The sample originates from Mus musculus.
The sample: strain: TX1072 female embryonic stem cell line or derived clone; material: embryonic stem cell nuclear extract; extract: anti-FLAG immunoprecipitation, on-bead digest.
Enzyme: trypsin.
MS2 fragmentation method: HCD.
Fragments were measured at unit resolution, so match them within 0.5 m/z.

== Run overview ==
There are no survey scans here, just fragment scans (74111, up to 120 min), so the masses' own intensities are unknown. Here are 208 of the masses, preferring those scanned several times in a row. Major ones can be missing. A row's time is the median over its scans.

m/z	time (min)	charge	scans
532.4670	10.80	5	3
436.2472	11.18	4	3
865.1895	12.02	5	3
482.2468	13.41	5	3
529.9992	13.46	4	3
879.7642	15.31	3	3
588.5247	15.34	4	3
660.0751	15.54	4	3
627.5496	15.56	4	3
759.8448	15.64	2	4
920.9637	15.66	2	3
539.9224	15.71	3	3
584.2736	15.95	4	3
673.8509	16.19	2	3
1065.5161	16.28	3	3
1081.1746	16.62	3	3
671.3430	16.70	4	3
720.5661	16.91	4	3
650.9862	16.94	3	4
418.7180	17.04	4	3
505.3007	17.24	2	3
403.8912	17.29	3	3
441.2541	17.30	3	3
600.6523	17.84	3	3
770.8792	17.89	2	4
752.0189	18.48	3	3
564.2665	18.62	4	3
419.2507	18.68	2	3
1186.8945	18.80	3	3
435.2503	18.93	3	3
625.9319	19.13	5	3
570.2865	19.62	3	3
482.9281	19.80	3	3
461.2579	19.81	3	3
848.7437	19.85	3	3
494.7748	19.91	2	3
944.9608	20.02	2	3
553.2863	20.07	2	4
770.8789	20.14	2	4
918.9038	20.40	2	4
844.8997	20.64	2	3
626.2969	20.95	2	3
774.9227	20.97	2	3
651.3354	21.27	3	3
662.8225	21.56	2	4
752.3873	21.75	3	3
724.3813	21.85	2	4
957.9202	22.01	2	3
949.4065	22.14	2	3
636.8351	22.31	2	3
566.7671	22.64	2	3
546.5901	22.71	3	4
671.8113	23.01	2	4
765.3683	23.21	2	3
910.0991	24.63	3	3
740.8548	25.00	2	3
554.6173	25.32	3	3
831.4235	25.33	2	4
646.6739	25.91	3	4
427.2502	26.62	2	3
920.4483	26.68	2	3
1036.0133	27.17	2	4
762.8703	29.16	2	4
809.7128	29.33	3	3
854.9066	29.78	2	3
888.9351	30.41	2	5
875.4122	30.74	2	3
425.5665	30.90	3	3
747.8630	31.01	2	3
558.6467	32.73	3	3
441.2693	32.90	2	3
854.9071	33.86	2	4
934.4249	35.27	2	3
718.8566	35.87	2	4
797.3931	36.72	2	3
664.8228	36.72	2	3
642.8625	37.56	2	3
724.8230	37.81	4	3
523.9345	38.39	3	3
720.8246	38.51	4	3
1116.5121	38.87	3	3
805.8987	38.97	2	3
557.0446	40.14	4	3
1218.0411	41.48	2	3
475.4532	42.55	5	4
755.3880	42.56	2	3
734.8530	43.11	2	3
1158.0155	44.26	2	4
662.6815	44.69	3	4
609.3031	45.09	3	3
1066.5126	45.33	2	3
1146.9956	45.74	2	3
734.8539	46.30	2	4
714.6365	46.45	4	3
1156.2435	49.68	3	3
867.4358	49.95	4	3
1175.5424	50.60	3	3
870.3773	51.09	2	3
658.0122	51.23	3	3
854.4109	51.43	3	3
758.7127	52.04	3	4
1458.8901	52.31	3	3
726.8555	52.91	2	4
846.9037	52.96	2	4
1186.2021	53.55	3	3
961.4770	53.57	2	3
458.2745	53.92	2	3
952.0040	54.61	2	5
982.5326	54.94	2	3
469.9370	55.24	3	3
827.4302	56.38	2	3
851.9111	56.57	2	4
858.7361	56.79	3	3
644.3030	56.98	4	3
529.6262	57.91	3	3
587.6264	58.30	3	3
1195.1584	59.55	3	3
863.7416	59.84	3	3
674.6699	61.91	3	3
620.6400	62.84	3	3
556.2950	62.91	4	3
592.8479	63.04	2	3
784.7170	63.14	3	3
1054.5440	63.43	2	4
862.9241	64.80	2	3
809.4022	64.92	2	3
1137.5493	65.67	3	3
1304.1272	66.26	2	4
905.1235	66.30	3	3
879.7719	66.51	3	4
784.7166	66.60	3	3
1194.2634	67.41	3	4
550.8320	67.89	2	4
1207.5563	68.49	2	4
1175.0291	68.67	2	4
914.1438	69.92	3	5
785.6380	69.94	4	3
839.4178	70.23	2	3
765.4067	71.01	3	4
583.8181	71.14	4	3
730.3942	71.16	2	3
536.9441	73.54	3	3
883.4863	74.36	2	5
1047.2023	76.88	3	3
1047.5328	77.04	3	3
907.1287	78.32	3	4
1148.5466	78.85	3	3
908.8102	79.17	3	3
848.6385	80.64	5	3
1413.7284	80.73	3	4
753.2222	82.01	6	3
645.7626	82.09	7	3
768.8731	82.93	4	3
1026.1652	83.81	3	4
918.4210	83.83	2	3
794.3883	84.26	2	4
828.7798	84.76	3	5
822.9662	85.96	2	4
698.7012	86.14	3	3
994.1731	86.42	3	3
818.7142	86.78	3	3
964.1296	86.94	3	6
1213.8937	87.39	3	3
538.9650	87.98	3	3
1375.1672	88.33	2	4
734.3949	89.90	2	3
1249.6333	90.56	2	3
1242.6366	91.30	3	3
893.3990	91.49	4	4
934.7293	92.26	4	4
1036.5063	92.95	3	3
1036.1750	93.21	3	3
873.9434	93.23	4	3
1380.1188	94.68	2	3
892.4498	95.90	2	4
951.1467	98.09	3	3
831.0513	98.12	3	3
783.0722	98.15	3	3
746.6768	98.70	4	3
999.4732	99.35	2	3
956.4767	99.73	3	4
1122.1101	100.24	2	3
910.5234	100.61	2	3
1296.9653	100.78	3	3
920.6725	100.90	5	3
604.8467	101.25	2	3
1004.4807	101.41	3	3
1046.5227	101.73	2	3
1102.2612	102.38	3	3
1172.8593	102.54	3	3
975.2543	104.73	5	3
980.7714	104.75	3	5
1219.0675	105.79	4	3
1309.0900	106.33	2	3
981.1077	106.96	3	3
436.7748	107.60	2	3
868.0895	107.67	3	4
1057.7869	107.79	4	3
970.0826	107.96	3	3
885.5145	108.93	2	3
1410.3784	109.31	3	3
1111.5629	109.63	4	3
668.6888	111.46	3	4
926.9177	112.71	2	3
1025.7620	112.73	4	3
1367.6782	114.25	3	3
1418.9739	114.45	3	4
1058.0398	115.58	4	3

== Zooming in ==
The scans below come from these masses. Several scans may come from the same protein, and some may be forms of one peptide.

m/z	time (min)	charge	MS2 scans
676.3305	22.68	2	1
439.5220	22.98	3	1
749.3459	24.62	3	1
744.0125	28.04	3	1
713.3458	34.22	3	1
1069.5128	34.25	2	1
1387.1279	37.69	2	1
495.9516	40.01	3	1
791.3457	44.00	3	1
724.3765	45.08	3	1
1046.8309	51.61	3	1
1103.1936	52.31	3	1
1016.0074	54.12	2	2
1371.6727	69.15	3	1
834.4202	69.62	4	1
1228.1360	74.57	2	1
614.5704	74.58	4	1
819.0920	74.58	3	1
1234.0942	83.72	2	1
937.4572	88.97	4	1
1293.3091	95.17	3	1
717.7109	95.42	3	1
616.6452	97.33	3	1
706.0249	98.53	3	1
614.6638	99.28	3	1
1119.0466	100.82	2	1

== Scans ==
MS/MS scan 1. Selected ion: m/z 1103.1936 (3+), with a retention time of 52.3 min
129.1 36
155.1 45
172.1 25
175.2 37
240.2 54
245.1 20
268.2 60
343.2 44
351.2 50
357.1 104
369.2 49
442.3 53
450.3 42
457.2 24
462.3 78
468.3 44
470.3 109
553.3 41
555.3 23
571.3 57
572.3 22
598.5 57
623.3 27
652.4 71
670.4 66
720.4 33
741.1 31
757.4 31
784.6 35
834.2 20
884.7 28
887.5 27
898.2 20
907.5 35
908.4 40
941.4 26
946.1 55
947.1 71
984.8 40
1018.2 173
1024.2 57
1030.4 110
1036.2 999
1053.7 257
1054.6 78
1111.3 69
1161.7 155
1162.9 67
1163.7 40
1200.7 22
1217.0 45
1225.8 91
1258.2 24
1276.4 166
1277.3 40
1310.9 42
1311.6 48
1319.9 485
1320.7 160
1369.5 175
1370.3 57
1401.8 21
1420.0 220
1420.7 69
Best candidate: SDPGITVSTQTDAPGLTVKKEESMEEDMGVR (prob. 0.99)
From: MORC family CW-type zinc finger protein 3 (Morc3, F7BJB9)
Annotated peaks: 462.3 = y4, 1311.6 = y11, 720.4 = y12++, 784.6 = y13++, 884.7 = y15++, 1018.2 = y18++, 1053.7 = y19++, 1111.3 = y20++, 1161.7 = y21++, 1225.8 = y22++, 1276.4 = y23++, 1319.9 = y24++, 1369.5 = y25++, 1420.0 = y26++, 1036.2 = y29+++, 357.1 = b4, 470.3 = b5, 571.3 = b6, 670.4 = b7, 757.4 = b8, 553.3 = b6-H2O, 652.4 = b7-H2O, 442.3 = a5, 572.3 = b6 isotope

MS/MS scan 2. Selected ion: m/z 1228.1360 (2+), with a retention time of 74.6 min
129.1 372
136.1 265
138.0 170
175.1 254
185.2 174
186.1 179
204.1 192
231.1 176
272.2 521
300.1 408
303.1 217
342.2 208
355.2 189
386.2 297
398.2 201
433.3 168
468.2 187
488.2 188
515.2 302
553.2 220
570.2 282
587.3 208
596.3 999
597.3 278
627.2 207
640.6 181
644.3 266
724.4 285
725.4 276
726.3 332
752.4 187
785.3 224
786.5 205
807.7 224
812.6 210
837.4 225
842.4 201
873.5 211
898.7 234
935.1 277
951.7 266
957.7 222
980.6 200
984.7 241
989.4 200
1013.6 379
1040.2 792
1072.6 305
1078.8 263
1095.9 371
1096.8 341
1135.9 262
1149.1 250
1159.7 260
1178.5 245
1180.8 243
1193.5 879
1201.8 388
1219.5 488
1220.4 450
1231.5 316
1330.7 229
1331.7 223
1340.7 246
Best candidate: ANNMGVGVVGIIECNFLKPTHNK (prob. 0.99)
From: MORC family CW-type zinc finger protein 3 (Morc3, F7BJB9)
Annotated peaks: 398.2 = y3, 596.3 = y5, 724.4 = y6, 837.4 = y7, 1201.8 = y10, 1330.7 = y11, 807.7 = y14++, 935.1 = y17++, 1078.8 = y20++, 186.1 = b2, 300.1 = b3, 488.2 = b5, 587.3 = b6, 644.3 = b7, 842.4 = b9, 129.1 = y1-H2O, 570.2 = b6-NH3, 627.2 = b7-NH3, 726.3 = b8-NH3, 1340.7 = b14-NH3, 272.2 = a3, 984.7 = y8 or y18++, 1219.5 = precursor-H2O++, 597.3 = y5 isotope, 1331.7 = y11 isotope

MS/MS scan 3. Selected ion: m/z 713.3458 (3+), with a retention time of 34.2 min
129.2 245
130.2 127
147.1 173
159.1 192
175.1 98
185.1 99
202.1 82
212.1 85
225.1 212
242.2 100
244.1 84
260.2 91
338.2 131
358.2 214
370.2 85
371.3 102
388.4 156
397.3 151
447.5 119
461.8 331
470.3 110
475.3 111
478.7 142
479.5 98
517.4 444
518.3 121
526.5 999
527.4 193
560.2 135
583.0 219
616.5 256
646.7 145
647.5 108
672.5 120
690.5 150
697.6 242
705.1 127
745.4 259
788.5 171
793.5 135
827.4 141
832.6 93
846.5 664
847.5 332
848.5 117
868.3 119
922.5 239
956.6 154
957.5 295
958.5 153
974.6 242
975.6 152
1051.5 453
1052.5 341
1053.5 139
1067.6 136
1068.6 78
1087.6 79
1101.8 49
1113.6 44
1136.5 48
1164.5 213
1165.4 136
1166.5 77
Best candidate: SHIHSQCEELQTEVEQLK (prob. 0.99)
From: MORC family CW-type zinc finger protein 3 (Morc3, F7BJB9)
Annotated peaks: 147.1 = y1, 260.2 = y2, 388.4 = y3, 517.4 = y4, 616.5 = y5, 745.4 = y6, 846.5 = y7, 974.6 = y8, 1087.6 = y9, 832.6 = y14++, 225.1 = b2, 338.2 = b3, 475.3 = b4, 690.5 = b6, 793.5 = b7, 397.3 = b7++, 922.5 = b8, 461.8 = b8++, 1051.5 = b9, 526.5 = b9++, 1164.5 = b10, 583.0 = b10++, 646.7 = b11++, 697.6 = b12++, 129.2 = y1-H2O, 242.2 = y2-H2O, 371.3 = y3-NH3, 956.6 = y8-H2O, 1136.5 = a10, 957.5 = y16++ or y8-NH3, 518.3 = y4 isotope, 847.5 = y7 isotope, 975.6 = y8 isotope, 1052.5 = b9 isotope, 1165.4 = b10 isotope

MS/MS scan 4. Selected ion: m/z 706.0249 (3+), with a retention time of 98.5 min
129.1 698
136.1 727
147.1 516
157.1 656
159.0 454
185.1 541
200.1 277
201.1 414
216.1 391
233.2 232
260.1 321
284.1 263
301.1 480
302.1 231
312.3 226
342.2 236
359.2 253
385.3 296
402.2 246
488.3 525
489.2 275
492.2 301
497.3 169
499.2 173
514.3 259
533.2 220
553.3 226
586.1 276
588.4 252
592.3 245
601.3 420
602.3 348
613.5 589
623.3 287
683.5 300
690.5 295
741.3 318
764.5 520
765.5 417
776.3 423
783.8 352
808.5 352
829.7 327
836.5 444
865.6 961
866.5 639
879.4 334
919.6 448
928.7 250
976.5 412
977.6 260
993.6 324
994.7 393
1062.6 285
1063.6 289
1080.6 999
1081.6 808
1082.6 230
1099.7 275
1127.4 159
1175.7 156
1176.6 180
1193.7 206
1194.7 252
Best candidate: NGETMSVGFLSQTYLEVIK (prob. 0.99)
From: MORC family CW-type zinc finger protein 3 (Morc3, F7BJB9)
Annotated peaks: 147.1 = y1, 260.1 = y2, 359.2 = y3, 488.3 = y4, 601.3 = y5, 764.5 = y6, 865.6 = y7, 993.6 = y8, 497.3 = y8++, 1080.6 = y9, 1193.7 = y10, 301.1 = b3, 402.2 = b4, 533.2 = b5, 776.3 = b8, 879.4 = b16++, 129.1 = y1-H2O, 342.2 = y3-NH3, 1062.6 = y9-H2O, 1063.6 = y9-NH3, 1175.7 = y10-H2O, 1176.6 = y10-NH3, 588.4 = y10-H2O++, 690.5 = y12-H2O++, 284.1 = b3-NH3, 553.3 = b11-H2O++, 136.1 = immonium Y, 866.5 = y7 isotope, 1081.6 = y9 isotope

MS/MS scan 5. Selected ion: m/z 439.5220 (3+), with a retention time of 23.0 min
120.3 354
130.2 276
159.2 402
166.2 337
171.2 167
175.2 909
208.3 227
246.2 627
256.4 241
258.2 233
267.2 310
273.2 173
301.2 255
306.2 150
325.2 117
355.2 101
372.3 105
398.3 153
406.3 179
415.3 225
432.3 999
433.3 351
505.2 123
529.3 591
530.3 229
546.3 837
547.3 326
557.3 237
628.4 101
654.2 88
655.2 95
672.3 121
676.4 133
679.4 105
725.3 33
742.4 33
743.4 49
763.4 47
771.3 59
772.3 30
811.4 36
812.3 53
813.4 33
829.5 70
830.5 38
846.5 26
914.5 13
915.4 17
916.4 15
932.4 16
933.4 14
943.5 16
Best candidate: unidentified

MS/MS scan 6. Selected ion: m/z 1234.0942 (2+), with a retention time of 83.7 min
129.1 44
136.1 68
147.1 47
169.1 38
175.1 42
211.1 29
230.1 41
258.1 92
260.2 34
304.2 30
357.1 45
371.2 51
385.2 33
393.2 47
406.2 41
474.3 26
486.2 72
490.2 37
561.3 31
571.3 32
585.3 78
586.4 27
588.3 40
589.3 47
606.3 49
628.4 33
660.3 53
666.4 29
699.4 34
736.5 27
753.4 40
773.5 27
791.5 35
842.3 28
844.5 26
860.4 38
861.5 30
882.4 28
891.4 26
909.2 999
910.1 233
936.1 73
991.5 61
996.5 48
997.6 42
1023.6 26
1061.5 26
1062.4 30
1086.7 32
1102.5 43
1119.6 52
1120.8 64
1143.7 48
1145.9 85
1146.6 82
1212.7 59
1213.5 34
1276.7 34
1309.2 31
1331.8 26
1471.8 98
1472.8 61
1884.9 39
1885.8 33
Best candidate: ASYANVFGDAPYTSSYLTSSPIR (prob. 0.90)
From: Outer dense fiber protein 2 (Odf2, A3KGV1)
Annotated peaks: 175.1 = y1, 385.2 = y3, 660.3 = y6, 773.5 = y7, 1023.6 = y9, 1471.8 = y13, 393.2 = b4, 606.3 = b6, 753.4 = b7, 996.5 = b10, 1145.9 = y21-H2O++, 304.2 = b3-H2O, 490.2 = b5-NH3, 588.3 = b6-H2O, 589.3 = b6-NH3, 136.1 = immonium Y, 1472.8 = y13 isotope

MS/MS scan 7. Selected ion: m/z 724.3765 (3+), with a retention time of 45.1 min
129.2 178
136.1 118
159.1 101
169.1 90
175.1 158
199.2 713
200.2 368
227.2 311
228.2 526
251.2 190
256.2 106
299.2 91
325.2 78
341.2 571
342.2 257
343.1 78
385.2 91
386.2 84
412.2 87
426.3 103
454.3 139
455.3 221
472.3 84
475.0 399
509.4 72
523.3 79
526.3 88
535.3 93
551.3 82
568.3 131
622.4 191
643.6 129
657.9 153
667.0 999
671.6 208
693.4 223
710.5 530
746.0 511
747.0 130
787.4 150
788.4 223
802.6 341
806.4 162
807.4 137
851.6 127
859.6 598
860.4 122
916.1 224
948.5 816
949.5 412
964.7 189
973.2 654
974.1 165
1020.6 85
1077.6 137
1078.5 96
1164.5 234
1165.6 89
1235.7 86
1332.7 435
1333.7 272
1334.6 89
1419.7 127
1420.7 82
Best candidate: IINLNLASPASEPENSSMKR (prob. 0.99)
From: MORC family CW-type zinc finger protein 3 (Morc3, F7BJB9)
Annotated peaks: 175.1 = y1, 948.5 = y8, 475.0 = y8++, 1077.6 = y9, 1164.5 = y10, 1235.7 = y11, 1332.7 = y12, 667.0 = y12++, 1419.7 = y13, 710.5 = y13++, 746.0 = y14++, 802.6 = y15++, 535.3 = y15+++, 859.6 = y16++, 916.1 = y17++, 973.2 = y18++, 227.2 = b2, 341.2 = b3, 454.3 = b4, 568.3 = b5, 657.9 = y12-H2O++, 1020.6 = y19-H2O++, 551.3 = b5-NH3, 199.2 = a2, 426.3 = a4 or y7++, 949.5 = y8 isotope, 1078.5 = y9 isotope, 1165.6 = y10 isotope, 1333.7 = y12 isotope, 1420.7 = y13 isotope

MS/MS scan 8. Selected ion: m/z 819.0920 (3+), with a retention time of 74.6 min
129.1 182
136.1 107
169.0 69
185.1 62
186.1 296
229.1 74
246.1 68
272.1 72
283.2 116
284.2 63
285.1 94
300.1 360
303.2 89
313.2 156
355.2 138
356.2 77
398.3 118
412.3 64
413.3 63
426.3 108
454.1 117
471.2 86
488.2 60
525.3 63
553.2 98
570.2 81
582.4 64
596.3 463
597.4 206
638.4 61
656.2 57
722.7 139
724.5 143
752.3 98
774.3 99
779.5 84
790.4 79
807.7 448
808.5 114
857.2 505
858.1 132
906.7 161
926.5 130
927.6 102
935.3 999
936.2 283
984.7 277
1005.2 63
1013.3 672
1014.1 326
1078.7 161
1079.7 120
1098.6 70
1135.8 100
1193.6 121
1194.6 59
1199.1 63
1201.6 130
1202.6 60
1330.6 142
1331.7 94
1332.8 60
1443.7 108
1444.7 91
Same neutral mass as scan 2, at another charge and at about the same time. Shared peaks include scan 2's y3, y5, y6, y10, y11, y14++, y17++ and y20++.
Best candidate: ANNMGVGVVGIIECNFLKPTHNK (prob. 0.99)
From: MORC family CW-type zinc finger protein 3 (Morc3, F7BJB9)
Annotated peaks: 398.3 = y3, 596.3 = y5, 724.5 = y6, 1098.6 = y9, 1201.6 = y10, 1330.6 = y11, 1443.7 = y12, 722.7 = y12++, 807.7 = y14++, 857.2 = y15++, 906.7 = y16++, 935.3 = y17++, 984.7 = y18++, 1013.3 = y19++, 1078.7 = y20++, 1135.8 = y21++, 186.1 = b2, 300.1 = b3, 488.2 = b5, 129.1 = y1-H2O, 169.0 = b2-NH3, 283.2 = b3-NH3, 471.2 = b5-NH3, 570.2 = b6-NH3, 272.1 = a3, 597.4 = y5 isotope, 1202.6 = y10 isotope, 1331.7 = y11 isotope, 1444.7 = y12 isotope

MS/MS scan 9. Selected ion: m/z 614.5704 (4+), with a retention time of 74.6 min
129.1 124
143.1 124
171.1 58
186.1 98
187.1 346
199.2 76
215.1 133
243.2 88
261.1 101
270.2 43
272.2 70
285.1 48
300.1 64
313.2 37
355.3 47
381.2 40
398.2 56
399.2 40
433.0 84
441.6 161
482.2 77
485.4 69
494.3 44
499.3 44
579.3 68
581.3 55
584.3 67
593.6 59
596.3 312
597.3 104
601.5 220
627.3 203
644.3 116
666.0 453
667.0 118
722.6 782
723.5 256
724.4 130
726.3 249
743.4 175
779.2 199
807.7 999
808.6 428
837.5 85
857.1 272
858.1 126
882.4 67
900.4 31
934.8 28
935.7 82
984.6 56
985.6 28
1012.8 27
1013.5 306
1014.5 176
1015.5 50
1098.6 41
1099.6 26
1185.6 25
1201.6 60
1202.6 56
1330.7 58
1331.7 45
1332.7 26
The same neutral mass as scan 8, in a different charge state and at about the same time. Recurring here: scan 8's y6, y9, y10, y11, y12++, y14++, y15++ and y19++.
Best candidate: ANNMGVGVVGIIECNFLKPTHNK (prob. 0.99)
From: MORC family CW-type zinc finger protein 3 (Morc3, F7BJB9)
Annotated peaks: 261.1 = y2, 398.2 = y3, 499.3 = y4, 596.3 = y5, 724.4 = y6, 837.5 = y7, 1098.6 = y9, 1201.6 = y10, 601.5 = y10++, 1330.7 = y11, 666.0 = y11++, 722.6 = y12++, 779.2 = y13++, 807.7 = y14++, 857.1 = y15++, 1013.5 = y19++, 186.1 = b2, 300.1 = b3, 644.3 = b7, 743.4 = b8, 129.1 = y1-H2O, 243.2 = y2-H2O, 381.2 = y3-NH3, 579.3 = y5-NH3, 627.3 = b7-NH3, 726.3 = b8-NH3, 882.4 = b10-NH3, 272.2 = a3, 597.3 = y5 isotope, 1099.6 = y9 isotope, 1202.6 = y10 isotope, 1331.7 = y11 isotope

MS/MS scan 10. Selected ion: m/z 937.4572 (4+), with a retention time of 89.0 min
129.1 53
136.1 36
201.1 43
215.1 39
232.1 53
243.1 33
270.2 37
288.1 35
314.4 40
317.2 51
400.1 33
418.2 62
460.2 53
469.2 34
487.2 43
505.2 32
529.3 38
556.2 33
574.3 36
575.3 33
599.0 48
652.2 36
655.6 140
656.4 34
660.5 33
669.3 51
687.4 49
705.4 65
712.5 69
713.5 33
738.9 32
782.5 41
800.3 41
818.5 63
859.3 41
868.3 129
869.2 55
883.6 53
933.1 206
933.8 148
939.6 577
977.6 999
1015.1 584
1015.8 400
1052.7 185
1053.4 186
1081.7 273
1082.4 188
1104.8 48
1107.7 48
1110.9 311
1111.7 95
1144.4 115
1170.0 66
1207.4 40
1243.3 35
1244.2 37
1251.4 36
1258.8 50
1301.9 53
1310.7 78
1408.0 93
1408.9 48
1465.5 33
Best candidate: GSGDTSSLIDPDTSLSELRDIYDLKDQIHDVEGR (prob. 0.99)
From: Leucine-rich repeat flightless-interacting protein 2 (Lrrfip2, A0A668KLE1)
Annotated peaks: 232.1 = y2, 460.2 = y4, 712.5 = y6, 599.0 = y10++, 655.6 = y11++, 1107.7 = y18++, 1251.4 = y21++, 1301.9 = y22++, 868.3 = y22+++, 1408.0 = y24++, 1465.5 = y25++, 977.6 = y25+++, 1081.7 = y28+++, 1110.9 = y29+++, 1144.4 = y30+++, 317.2 = b4, 418.2 = b5, 505.2 = b6, 705.4 = b8, 818.5 = b9, 215.1 = y2-NH3, 400.1 = b5-H2O, 487.2 = b6-H2O, 574.3 = b7-H2O, 687.4 = b8-H2O, 1015.1 = y26+++ or b20-H2O++, 136.1 = immonium Y, 713.5 = y6 isotope

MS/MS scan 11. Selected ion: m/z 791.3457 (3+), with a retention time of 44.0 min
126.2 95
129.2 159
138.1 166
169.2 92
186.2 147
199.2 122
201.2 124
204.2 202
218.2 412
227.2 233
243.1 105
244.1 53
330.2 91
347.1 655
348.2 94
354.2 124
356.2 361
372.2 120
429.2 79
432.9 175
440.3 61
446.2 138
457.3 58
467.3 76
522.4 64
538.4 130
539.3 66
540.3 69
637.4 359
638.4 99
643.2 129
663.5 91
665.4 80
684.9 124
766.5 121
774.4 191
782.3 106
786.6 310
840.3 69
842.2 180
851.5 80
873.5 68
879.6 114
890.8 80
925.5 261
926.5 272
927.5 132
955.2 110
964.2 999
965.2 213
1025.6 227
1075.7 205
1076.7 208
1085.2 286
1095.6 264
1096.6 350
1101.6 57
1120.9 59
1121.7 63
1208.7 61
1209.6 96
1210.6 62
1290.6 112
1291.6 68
Best candidate: NCEVPEEPEDEDLVHPTYEK (prob. 0.99)
From: MORC family CW-type zinc finger protein 3 (Morc3, F7BJB9)
Annotated peaks: 540.3 = y4, 637.4 = y5, 774.4 = y6, 873.5 = y7, 1101.6 = y9, 786.6 = y13++, 964.2 = y16++, 643.2 = y16+++, 218.2 = b2, 347.1 = b3, 446.2 = b4, 129.2 = y1-H2O, 522.4 = y4-H2O, 955.2 = y16-H2O++, 201.2 = b2-NH3, 330.2 = b3-NH3, 429.2 = b4-NH3, 684.9 = b12-H2O++, 638.4 = y5 isotope

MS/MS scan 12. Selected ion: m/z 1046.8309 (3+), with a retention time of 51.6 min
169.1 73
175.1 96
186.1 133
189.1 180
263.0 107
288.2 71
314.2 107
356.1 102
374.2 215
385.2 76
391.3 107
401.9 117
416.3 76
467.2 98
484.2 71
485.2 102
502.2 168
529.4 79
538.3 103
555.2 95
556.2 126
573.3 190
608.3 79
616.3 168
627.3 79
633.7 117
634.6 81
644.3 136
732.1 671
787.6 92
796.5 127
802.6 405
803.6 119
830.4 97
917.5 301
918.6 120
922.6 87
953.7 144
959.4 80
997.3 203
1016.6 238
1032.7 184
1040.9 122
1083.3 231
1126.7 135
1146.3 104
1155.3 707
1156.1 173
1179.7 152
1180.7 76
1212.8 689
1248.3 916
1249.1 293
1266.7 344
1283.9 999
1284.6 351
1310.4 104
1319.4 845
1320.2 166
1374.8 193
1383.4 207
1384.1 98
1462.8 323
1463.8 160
Best candidate: STGQQAAADGSTASNAEEPVSYVDGESLKLR (prob. 0.99)
From: MORC family CW-type zinc finger protein 3 (Morc3, F7BJB9)
Annotated peaks: 175.1 = y1, 288.2 = y2, 416.3 = y3, 529.4 = y4, 802.6 = y7, 401.9 = y7++, 917.5 = y8, 1016.6 = y9, 1179.7 = y10, 1266.7 = y11, 1462.8 = y13, 732.1 = y13++, 796.5 = y14++, 953.7 = y17++, 997.3 = y18++, 1032.7 = y19++, 1083.3 = y20++, 1126.7 = y21++, 1155.3 = y22++, 1212.8 = y23++, 1248.3 = y24++, 1283.9 = y25++, 1319.4 = y26++, 1383.4 = y27++, 922.6 = y27+++, 189.1 = b2, 374.2 = b4, 502.2 = b5, 573.3 = b6, 644.3 = b7, 830.4 = b9, 538.3 = b12++, 356.1 = b4-H2O, 484.2 = b5-H2O, 485.2 = b5-NH3, 555.2 = b6-H2O, 556.2 = b6-NH3, 627.3 = b7-NH3, 616.3 = y5 or a7, 1040.9 = precursor-H2O+++, 803.6 = y7 isotope, 918.6 = y8 isotope, 1180.7 = y10 isotope, 1463.8 = y13 isotope

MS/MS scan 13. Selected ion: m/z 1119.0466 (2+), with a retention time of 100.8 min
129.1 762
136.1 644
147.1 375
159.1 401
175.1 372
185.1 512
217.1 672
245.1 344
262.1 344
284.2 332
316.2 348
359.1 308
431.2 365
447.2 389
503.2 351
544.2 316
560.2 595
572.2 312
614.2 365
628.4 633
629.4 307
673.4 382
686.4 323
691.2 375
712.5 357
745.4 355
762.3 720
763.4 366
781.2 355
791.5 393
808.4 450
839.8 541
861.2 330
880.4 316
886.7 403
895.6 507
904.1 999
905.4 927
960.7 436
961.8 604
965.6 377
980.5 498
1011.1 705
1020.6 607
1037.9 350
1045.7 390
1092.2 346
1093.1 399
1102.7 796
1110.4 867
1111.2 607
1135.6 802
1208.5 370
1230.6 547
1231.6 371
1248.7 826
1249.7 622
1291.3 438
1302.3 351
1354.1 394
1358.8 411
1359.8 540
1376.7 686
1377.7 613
Best candidate: SEVDEMAVQLDDVFRQLDK (prob. 0.99)
From: MORC family CW-type zinc finger protein 3 (Morc3, F7BJB9)
Annotated peaks: 147.1 = y1, 262.1 = y2, 503.2 = y4, 905.4 = y7, 1020.6 = y8, 1135.6 = y9, 1248.7 = y10, 1376.7 = y11, 904.1 = y15++, 961.8 = y16++, 1011.1 = y17++, 217.1 = b2, 316.2 = b3, 431.2 = b4, 560.2 = b5, 691.2 = b6, 762.3 = b7, 861.2 = b8, 129.1 = y1-H2O, 1110.4 = precursor-H2O++, 763.4 = b7 isotope, 1249.7 = y10 isotope, 1377.7 = y11 isotope

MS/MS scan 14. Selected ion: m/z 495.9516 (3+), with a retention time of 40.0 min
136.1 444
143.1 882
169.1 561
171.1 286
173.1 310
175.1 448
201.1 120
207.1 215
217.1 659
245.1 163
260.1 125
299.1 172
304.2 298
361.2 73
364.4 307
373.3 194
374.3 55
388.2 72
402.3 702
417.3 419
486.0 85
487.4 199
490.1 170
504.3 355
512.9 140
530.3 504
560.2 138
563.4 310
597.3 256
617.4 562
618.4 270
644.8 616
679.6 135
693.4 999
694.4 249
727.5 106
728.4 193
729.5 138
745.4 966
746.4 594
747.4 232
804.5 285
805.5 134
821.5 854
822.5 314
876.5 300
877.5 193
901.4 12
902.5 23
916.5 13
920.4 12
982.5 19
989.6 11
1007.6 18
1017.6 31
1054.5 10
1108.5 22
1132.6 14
Best candidate: VGAAKITVQKGEER (prob. 0.95)
From: Inactive pancreatic lipase-related protein 1 (Pnliprp1, Q5BKQ4)
Annotated peaks: 175.1 = y1, 304.2 = y2, 217.1 = y3++, 530.3 = y9++, 299.1 = b4, 728.4 = y6-H2O

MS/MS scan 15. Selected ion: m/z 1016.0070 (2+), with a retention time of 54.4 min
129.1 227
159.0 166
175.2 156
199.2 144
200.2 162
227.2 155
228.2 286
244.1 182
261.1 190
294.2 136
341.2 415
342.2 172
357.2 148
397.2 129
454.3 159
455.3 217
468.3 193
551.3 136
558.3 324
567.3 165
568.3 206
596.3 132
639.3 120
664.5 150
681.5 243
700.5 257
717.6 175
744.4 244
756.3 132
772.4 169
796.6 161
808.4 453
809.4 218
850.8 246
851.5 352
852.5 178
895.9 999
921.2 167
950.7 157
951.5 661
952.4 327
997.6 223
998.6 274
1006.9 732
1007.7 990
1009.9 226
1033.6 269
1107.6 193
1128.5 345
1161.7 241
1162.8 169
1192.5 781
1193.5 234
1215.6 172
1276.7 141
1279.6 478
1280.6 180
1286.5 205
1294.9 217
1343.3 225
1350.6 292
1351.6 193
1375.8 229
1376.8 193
Compared with scan 7, this peptide measures about 140.11 Da lighter. Recurring here: scan 7's b2, b3, b4 and b5. Moved by the same mass: scan 7's y8 to 808.4 (y7 here), y12 to 1192.5 (y11 here), y13 to 1279.6 (y12 here).
Best candidate: IINLNLASPASEPENSSM(+15.99)K (prob. 0.99)
From: MORC family CW-type zinc finger protein 3 (Morc3, F7BJB9)
Annotated peaks: 294.2 = y2, 468.3 = y4, 808.4 = y7, 1192.5 = y11, 1279.6 = y12, 1350.6 = y13, 227.2 = b2, 341.2 = b3, 454.3 = b4, 568.3 = b5, 681.5 = b6, 129.1 = y1-H2O, 551.3 = b5-NH3, 664.5 = b6-NH3, 199.2 = a2, 1006.9 = precursor-H2O++, 809.4 = y7 isotope, 1193.5 = y11 isotope, 1280.6 = y12 isotope, 1351.6 = y13 isotope

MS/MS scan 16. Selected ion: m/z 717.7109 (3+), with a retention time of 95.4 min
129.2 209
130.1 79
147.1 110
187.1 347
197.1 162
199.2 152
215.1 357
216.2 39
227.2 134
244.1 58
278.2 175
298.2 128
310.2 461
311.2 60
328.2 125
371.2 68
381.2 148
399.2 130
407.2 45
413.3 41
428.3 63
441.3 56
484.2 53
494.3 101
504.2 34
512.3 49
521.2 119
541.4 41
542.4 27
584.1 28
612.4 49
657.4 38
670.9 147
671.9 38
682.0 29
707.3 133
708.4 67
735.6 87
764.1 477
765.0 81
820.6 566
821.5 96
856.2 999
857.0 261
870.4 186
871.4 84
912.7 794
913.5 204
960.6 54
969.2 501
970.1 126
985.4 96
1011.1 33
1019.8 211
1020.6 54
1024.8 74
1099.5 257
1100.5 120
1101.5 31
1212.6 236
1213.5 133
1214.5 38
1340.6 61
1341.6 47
Best candidate: LTILALGEKLNDYWNEMK (prob. 0.99)
From: MORC family CW-type zinc finger protein 3 (Morc3, F7BJB9)
Annotated peaks: 147.1 = y1, 278.2 = y2, 407.2 = y3, 521.2 = y4, 707.3 = y5, 870.4 = y6, 985.4 = y7, 1099.5 = y8, 1212.6 = y9, 1340.6 = y10, 670.9 = y10++, 735.6 = y11++, 764.1 = y12++, 820.6 = y13++, 856.2 = y14++, 912.7 = y15++, 969.2 = y16++, 1019.8 = y17++, 215.1 = b2, 328.2 = b3, 441.3 = b4, 512.3 = b5, 584.1 = b11++, 129.2 = y1-H2O, 504.2 = y4-NH3, 197.1 = b2-H2O, 310.2 = b3-H2O, 494.3 = b5-H2O, 187.1 = a2, 413.3 = a4, 708.4 = y5 isotope, 871.4 = y6 isotope, 1100.5 = y8 isotope, 1213.5 = y9 isotope, 1341.6 = y10 isotope

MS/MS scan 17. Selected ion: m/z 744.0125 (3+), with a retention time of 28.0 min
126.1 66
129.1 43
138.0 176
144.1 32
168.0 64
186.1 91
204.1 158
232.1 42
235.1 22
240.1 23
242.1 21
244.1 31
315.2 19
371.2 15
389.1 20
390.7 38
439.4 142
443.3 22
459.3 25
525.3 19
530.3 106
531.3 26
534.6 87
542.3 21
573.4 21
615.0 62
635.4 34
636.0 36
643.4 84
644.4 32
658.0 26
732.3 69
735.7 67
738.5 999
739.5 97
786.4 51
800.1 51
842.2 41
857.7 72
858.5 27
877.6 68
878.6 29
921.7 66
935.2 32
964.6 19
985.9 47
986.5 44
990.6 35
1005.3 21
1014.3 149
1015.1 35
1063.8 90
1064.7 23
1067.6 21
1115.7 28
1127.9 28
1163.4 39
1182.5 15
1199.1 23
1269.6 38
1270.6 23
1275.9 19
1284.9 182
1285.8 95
Best candidate: QMEKDETVSDCSPHIANIGR (prob. 0.99)
From: F-actin-capping protein subunit beta (Capzb, P47757)
Annotated peaks: 459.3 = y4, 530.3 = y5, 643.4 = y6, 390.7 = y7++, 439.4 = y8++, 964.6 = y9, 1067.6 = y10, 534.6 = y10++, 1182.5 = y11, 1269.6 = y12, 635.4 = y12++, 735.7 = y14++, 800.1 = y15++, 857.7 = y16++, 921.7 = y17++, 985.9 = y18++, 389.1 = b3, 1163.4 = b10, 242.1 = b2-H2O, 531.3 = y5 isotope, 644.4 = y6 isotope, 1270.6 = y12 isotope

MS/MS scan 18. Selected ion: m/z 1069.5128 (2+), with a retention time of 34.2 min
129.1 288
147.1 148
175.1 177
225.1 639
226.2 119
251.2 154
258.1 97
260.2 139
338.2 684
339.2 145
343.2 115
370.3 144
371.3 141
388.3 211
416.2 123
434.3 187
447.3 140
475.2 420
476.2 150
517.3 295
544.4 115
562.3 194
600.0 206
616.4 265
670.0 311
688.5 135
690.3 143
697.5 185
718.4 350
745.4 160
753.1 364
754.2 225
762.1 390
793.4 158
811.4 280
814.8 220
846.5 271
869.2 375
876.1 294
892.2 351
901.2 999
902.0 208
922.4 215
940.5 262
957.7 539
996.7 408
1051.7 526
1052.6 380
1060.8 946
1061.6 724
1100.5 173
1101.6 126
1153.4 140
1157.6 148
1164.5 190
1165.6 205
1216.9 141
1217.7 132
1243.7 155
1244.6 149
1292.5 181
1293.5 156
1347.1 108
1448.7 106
The same neutral mass as scan 3, at another charge and at about the same time. Shared peaks include that scan's b12++, y1, y2, y3, y4, y5, y6 and y7.
Best candidate: SHIHSQCEELQTEVEQLK (prob. 0.99)
From: MORC family CW-type zinc finger protein 3 (Morc3, F7BJB9)
Annotated peaks: 147.1 = y1, 260.2 = y2, 388.3 = y3, 517.3 = y4, 616.4 = y5, 745.4 = y6, 846.5 = y7, 1448.7 = y12, 901.2 = y15++, 957.7 = y16++, 225.1 = b2, 338.2 = b3, 475.2 = b4, 562.3 = b5, 690.3 = b6, 793.4 = b7, 922.4 = b8, 1164.5 = b10, 1292.5 = b11, 697.5 = b12++, 762.1 = b13++, 811.4 = b14++, 996.7 = b17++, 129.1 = y1-H2O, 370.3 = y3-H2O, 447.3 = a4, 544.4 = y9++ or b5-H2O, 1060.8 = precursor-H2O++, 476.2 = b4 isotope, 1293.5 = b11 isotope

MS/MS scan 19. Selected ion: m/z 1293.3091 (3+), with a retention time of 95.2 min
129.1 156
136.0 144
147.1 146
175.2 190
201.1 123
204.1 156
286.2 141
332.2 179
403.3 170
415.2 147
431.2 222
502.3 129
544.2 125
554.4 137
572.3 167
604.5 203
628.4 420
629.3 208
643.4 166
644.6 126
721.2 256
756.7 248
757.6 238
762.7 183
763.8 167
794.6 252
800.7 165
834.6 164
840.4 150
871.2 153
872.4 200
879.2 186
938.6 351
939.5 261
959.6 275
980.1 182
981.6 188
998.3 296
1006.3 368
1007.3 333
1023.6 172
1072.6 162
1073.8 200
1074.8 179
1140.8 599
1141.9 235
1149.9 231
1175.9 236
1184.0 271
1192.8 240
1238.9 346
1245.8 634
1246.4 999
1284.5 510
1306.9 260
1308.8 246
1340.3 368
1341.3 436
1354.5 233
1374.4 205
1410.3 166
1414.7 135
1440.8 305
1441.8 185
Best candidate: VWELGGCANKEVLDYSTPTTNGTPEAALSEDINLIR via the M+1 peak (prob. 0.85)
From: Signal recognition particle receptor subunit alpha (Srpra, Q9DBG7)
Annotated peaks: 175.2 = y1, 201.1 = y3++, 628.4 = y5, 872.4 = y7, 959.6 = y8, 1072.6 = y9, 572.3 = y10++, 1440.8 = y13, 721.2 = y13++, 1006.3 = y19++, 1410.3 = y26++, 286.2 = b2, 415.2 = b3, 1023.6 = b19-H2O++, 136.0 = immonium Y, 629.3 = y5 isotope, 1441.8 = y13 isotope

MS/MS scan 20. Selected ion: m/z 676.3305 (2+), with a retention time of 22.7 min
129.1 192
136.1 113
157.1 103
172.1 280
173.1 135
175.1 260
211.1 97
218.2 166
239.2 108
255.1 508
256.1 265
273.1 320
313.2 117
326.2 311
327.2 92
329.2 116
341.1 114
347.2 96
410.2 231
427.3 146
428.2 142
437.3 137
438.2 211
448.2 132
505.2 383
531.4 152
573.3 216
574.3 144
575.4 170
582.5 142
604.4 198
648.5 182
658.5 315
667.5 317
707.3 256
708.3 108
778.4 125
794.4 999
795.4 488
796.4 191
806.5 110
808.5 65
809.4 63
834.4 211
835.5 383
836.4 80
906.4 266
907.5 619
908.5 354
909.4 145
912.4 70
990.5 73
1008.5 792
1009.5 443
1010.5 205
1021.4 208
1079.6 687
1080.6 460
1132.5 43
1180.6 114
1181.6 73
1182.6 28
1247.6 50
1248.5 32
Best candidate: NGTATLSCVGTEAK (prob. 0.99)
From: MORC family CW-type zinc finger protein 3 (Morc3, F7BJB9)
Annotated peaks: 218.2 = y2, 347.2 = y3, 448.2 = y4, 505.2 = y5, 604.4 = y6, 707.3 = y7, 794.4 = y8, 907.5 = y9, 1008.5 = y10, 1079.6 = y11, 1180.6 = y12, 172.1 = b2, 273.1 = b3, 129.1 = y1-H2O, 329.2 = y3-H2O, 990.5 = y10-H2O, 531.4 = y11-H2O++, 255.1 = b3-H2O, 326.2 = b4-H2O, 427.3 = b5-H2O, 667.5 = precursor-H2O++, 708.3 = y7 isotope, 795.4 = y8 isotope, 908.5 = y9 isotope, 1009.5 = y10 isotope, 1080.6 = y11 isotope, 1181.6 = y12 isotope

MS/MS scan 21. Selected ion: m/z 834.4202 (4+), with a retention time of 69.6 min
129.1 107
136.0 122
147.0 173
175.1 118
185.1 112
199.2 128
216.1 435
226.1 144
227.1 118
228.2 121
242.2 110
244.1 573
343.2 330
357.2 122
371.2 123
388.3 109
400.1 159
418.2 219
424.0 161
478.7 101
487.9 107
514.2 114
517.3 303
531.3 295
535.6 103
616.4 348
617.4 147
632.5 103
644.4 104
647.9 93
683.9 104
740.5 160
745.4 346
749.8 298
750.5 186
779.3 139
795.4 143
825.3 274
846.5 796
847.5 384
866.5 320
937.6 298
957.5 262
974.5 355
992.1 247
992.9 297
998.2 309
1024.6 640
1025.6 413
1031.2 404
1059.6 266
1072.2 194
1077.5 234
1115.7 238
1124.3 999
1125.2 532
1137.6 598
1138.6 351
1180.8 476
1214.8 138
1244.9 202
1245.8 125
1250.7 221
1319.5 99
Best candidate: NEVQLLEIEKSHIHSQCEELQTEVEQLK via the M+1 peak (prob. 0.85)
From: MORC family CW-type zinc finger protein 3 (Morc3, F7BJB9)
Annotated peaks: 147.0 = y1, 388.3 = y3, 517.3 = y4, 616.4 = y5, 745.4 = y6, 846.5 = y7, 974.5 = y8, 487.9 = y8++, 1319.5 = y22++, 998.2 = y25+++, 1031.2 = y26+++, 244.1 = b2, 343.2 = b3, 1059.6 = b18++, 1124.3 = b19++, 1180.8 = b20++, 1244.9 = b21++, 129.1 = y1-H2O, 242.2 = y2-H2O, 371.2 = y3-NH3, 226.1 = b2-H2O, 216.1 = a2, 957.5 = y16++ or y8-NH3, 617.4 = y5 isotope, 847.5 = y7 isotope

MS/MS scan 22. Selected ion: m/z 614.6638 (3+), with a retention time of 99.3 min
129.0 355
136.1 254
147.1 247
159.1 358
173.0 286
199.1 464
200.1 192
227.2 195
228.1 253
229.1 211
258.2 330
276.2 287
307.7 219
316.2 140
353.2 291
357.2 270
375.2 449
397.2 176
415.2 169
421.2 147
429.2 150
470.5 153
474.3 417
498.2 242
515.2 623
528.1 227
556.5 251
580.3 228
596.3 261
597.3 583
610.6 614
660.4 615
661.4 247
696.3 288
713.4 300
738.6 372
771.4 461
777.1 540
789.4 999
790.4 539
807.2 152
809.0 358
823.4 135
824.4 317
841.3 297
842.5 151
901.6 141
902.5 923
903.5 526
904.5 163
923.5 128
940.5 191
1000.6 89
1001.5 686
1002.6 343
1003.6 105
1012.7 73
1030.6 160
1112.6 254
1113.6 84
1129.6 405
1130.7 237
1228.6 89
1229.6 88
Best candidate: TANNNVVQVIEWVVEK (prob. 0.99)
From: Mdm2-binding protein (Mtbp, Q8BJS8)
Annotated peaks: 147.1 = y1, 276.2 = y2, 375.2 = y3, 474.3 = y4, 660.4 = y5, 789.4 = y6, 902.5 = y7, 1001.5 = y8, 1129.6 = y9, 1228.6 = y10, 173.0 = b2, 515.2 = b5, 307.7 = b6++, 713.4 = b7, 841.3 = b8, 421.2 = b8++, 940.5 = b9, 129.0 = y1-H2O, 1112.6 = y9-NH3, 556.5 = y9-H2O++, 498.2 = b5-NH3, 596.3 = b6-H2O, 597.3 = b6-NH3, 696.3 = b7-NH3, 823.4 = b8-H2O, 923.5 = b9-NH3, 357.2 = y3-H2O or b7++, 159.1 = immonium W, 661.4 = y5 isotope, 790.4 = y6 isotope, 842.5 = b8 isotope, 903.5 = y7 isotope, 1002.6 = y8 isotope, 1113.6 = y9-NH3 isotope, 1130.7 = y9 isotope

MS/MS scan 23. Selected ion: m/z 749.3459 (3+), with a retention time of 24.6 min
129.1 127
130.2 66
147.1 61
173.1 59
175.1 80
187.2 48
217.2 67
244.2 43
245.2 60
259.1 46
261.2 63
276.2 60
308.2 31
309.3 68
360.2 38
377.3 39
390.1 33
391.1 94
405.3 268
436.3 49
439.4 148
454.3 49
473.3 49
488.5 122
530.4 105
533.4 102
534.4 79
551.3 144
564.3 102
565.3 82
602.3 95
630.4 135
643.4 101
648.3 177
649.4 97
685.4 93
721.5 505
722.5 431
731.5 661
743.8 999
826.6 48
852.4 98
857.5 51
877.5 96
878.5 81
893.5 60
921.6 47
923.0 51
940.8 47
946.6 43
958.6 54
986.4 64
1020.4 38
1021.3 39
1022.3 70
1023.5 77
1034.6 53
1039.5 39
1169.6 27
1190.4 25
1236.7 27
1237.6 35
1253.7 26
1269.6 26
Relative to scan 17, this peptide measures about 16.00 Da heavier. The peaks in common include scan 17's y5, y6, y7++, y8++, y12, y16++ and y17++. Moved by the same mass: scan 17's b3 to 405.3.
Best candidate: QM(+15.99)EKDETVSDCSPHIANIGR (prob. 0.99)
From: F-actin-capping protein subunit beta (Capzb, P47757)
Annotated peaks: 175.1 = y1, 530.4 = y5, 643.4 = y6, 391.1 = y7++, 877.5 = y8, 439.4 = y8++, 1269.6 = y12, 857.5 = y16++, 921.6 = y17++, 276.2 = b2, 405.3 = b3, 533.4 = b4, 648.3 = b5, 946.6 = y9-H2O, 259.1 = b2-NH3, 630.4 = b5-H2O, 377.3 = a3, 743.8 = precursor-H2O+++, 649.4 = b5 isotope

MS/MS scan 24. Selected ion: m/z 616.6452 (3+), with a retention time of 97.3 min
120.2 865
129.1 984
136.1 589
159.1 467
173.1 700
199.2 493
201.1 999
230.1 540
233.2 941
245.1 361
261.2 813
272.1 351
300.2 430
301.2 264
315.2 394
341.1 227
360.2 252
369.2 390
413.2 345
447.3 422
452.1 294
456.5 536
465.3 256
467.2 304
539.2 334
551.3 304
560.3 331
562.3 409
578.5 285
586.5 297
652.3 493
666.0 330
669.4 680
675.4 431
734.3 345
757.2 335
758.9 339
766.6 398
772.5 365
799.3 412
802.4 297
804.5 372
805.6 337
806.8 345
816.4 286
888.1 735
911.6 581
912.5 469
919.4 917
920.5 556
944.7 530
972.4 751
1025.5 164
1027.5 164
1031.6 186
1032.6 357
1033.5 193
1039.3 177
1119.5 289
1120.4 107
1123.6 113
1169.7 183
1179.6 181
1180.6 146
Best candidate: ANAPCVIFIDELDSVGGK (prob. 0.99)
From: ATP-dependent zinc metalloprotease YME1L1 (Yme1l1, O88967)
Annotated peaks: 261.2 = y3, 360.2 = y4, 447.3 = y5, 562.3 = y6, 675.4 = y7, 804.5 = y8, 919.4 = y9, 1032.6 = y10, 1179.6 = y11, 669.4 = b7, 816.4 = b8, 465.3 = b9++, 456.5 = b9-H2O++, 1027.5 = b10-NH3, 578.5 = b11-H2O++, 120.2 = immonium F, 920.5 = y9 isotope, 1033.5 = y10 isotope, 1180.6 = y11 isotope

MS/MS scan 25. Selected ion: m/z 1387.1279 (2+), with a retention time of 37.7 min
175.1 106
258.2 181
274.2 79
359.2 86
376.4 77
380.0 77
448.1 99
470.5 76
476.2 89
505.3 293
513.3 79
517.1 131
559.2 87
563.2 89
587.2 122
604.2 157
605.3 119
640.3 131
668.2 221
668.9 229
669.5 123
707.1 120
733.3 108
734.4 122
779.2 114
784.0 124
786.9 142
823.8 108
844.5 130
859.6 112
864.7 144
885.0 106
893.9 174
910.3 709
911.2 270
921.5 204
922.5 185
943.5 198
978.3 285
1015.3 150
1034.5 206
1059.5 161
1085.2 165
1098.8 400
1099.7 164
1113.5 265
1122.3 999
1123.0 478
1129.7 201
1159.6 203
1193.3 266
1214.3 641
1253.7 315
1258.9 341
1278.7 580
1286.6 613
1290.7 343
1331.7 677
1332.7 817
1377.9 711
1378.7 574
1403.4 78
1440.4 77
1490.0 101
Best candidate: KEESMEEDMGVRNGTATLSCVGTEAK via the M+1 peak (prob. 0.55); or KEESMEEDMGVRN(+0.98)GTATLSCVGTEAK (prob. 0.35)
Deamidation and a 13C precursor both add about 1 Da.
From: MORC family CW-type zinc finger protein 3 (Morc3, F7BJB9)
Annotated peaks for the leading candidate: 448.1 = y4, 505.3 = y5, 604.2 = y6, 707.1 = y7, 258.2 = b2, 734.4 = b6, 978.3 = b8, 1403.4 = b12-H2O, 359.2 = a3, 587.2 = b5-H2O or y6-NH3, 1377.9 = precursor-H2O++

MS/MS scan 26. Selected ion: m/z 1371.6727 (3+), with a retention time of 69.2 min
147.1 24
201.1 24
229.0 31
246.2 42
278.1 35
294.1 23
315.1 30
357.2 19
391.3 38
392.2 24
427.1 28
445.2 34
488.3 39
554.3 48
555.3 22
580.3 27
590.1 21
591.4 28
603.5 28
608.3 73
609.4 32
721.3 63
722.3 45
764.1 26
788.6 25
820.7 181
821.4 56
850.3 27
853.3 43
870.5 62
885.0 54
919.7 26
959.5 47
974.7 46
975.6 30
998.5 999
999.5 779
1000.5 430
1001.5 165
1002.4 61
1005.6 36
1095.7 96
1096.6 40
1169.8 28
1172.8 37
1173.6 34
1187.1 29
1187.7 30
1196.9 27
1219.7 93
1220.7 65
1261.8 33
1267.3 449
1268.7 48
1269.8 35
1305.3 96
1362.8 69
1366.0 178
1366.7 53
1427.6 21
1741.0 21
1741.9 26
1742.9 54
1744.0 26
Best candidate: LSNPPVENSSYKNDDDEDVIILEENSTPKPAVDLEVK (prob. 0.90)
From: MORC family CW-type zinc finger protein 3 (Morc3, F7BJB9)
Annotated peaks: 147.1 = y1, 246.2 = y2, 488.3 = y4, 603.5 = y5, 870.5 = y8, 998.5 = y9, 1095.7 = y10, 764.1 = y14++, 885.0 = y16++, 1169.8 = y21++, 1267.3 = y34+++, 1305.3 = y35+++, 201.1 = b2, 315.1 = b3, 608.3 = b6, 357.2 = y3-H2O, 591.4 = b6-NH3, 580.3 = a6, 1366.0 = precursor-H2O+++, 609.4 = b6 isotope, 999.5 = y9 isotope, 1096.6 = y10 isotope

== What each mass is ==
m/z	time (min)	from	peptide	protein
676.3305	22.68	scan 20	NGTATLSCVGTEAK	Morc3
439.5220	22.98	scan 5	not assigned	-
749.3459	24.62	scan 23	QM(+15.99)EKDETVSDCSPHIANIGR	Capzb
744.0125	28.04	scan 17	QMEKDETVSDCSPHIANIGR	Capzb
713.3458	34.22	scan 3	SHIHSQCEELQTEVEQLK	Morc3
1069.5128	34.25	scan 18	SHIHSQCEELQTEVEQLK	Morc3
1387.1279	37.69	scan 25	KEESMEEDMGVRNGTATLSCVGTEAK via the M+1 peak (uncertain)	Morc3
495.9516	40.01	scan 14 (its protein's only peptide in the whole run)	VGAAKITVQKGEER	Pnliprp1 (rests on one peptide)
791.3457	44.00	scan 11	NCEVPEEPEDEDLVHPTYEK	Morc3
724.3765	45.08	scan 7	IINLNLASPASEPENSSMKR	Morc3
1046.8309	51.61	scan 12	STGQQAAADGSTASNAEEPVSYVDGESLKLR	Morc3
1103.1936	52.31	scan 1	SDPGITVSTQTDAPGLTVKKEESMEEDMGVR	Morc3
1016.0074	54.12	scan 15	IINLNLASPASEPENSSM(+15.99)K	Morc3
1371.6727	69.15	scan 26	LSNPPVENSSYKNDDDEDVIILEENSTPKPAVDLEVK	Morc3
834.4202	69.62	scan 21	NEVQLLEIEKSHIHSQCEELQTEVEQLK via the M+1 peak	Morc3
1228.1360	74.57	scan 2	ANNMGVGVVGIIECNFLKPTHNK	Morc3
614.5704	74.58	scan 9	ANNMGVGVVGIIECNFLKPTHNK	Morc3
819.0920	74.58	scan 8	ANNMGVGVVGIIECNFLKPTHNK	Morc3
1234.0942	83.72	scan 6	ASYANVFGDAPYTSSYLTSSPIR	Odf2
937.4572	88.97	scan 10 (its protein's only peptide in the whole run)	GSGDTSSLIDPDTSLSELRDIYDLKDQIHDVEGR	Lrrfip2 (rests on one peptide)
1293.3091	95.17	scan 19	VWELGGCANKEVLDYSTPTTNGTPEAALSEDINLIR via the M+1 peak	Srpra
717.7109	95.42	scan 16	LTILALGEKLNDYWNEMK	Morc3
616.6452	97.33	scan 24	ANAPCVIFIDELDSVGGK	Yme1l1
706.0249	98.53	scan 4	NGETMSVGFLSQTYLEVIK	Morc3
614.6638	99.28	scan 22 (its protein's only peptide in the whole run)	TANNNVVQVIEWVVEK	Mtbp (rests on one peptide)
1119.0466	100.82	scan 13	SEVDEMAVQLDDVFRQLDK	Morc3

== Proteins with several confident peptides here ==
- Scans 1, 2, 3, 4, 7, 8, 9, 11, 12, 13, 15, 16, 18, 20, 21, 25 and 26: 14 peptides of MORC family CW-type zinc finger protein 3 (Morc3, F7BJB9). These scans cover residues 121-139, 336-358, 369-386, 445-464, 527-546, 562-598, 639-683, 810-828 and 838-896 of its 942 residues.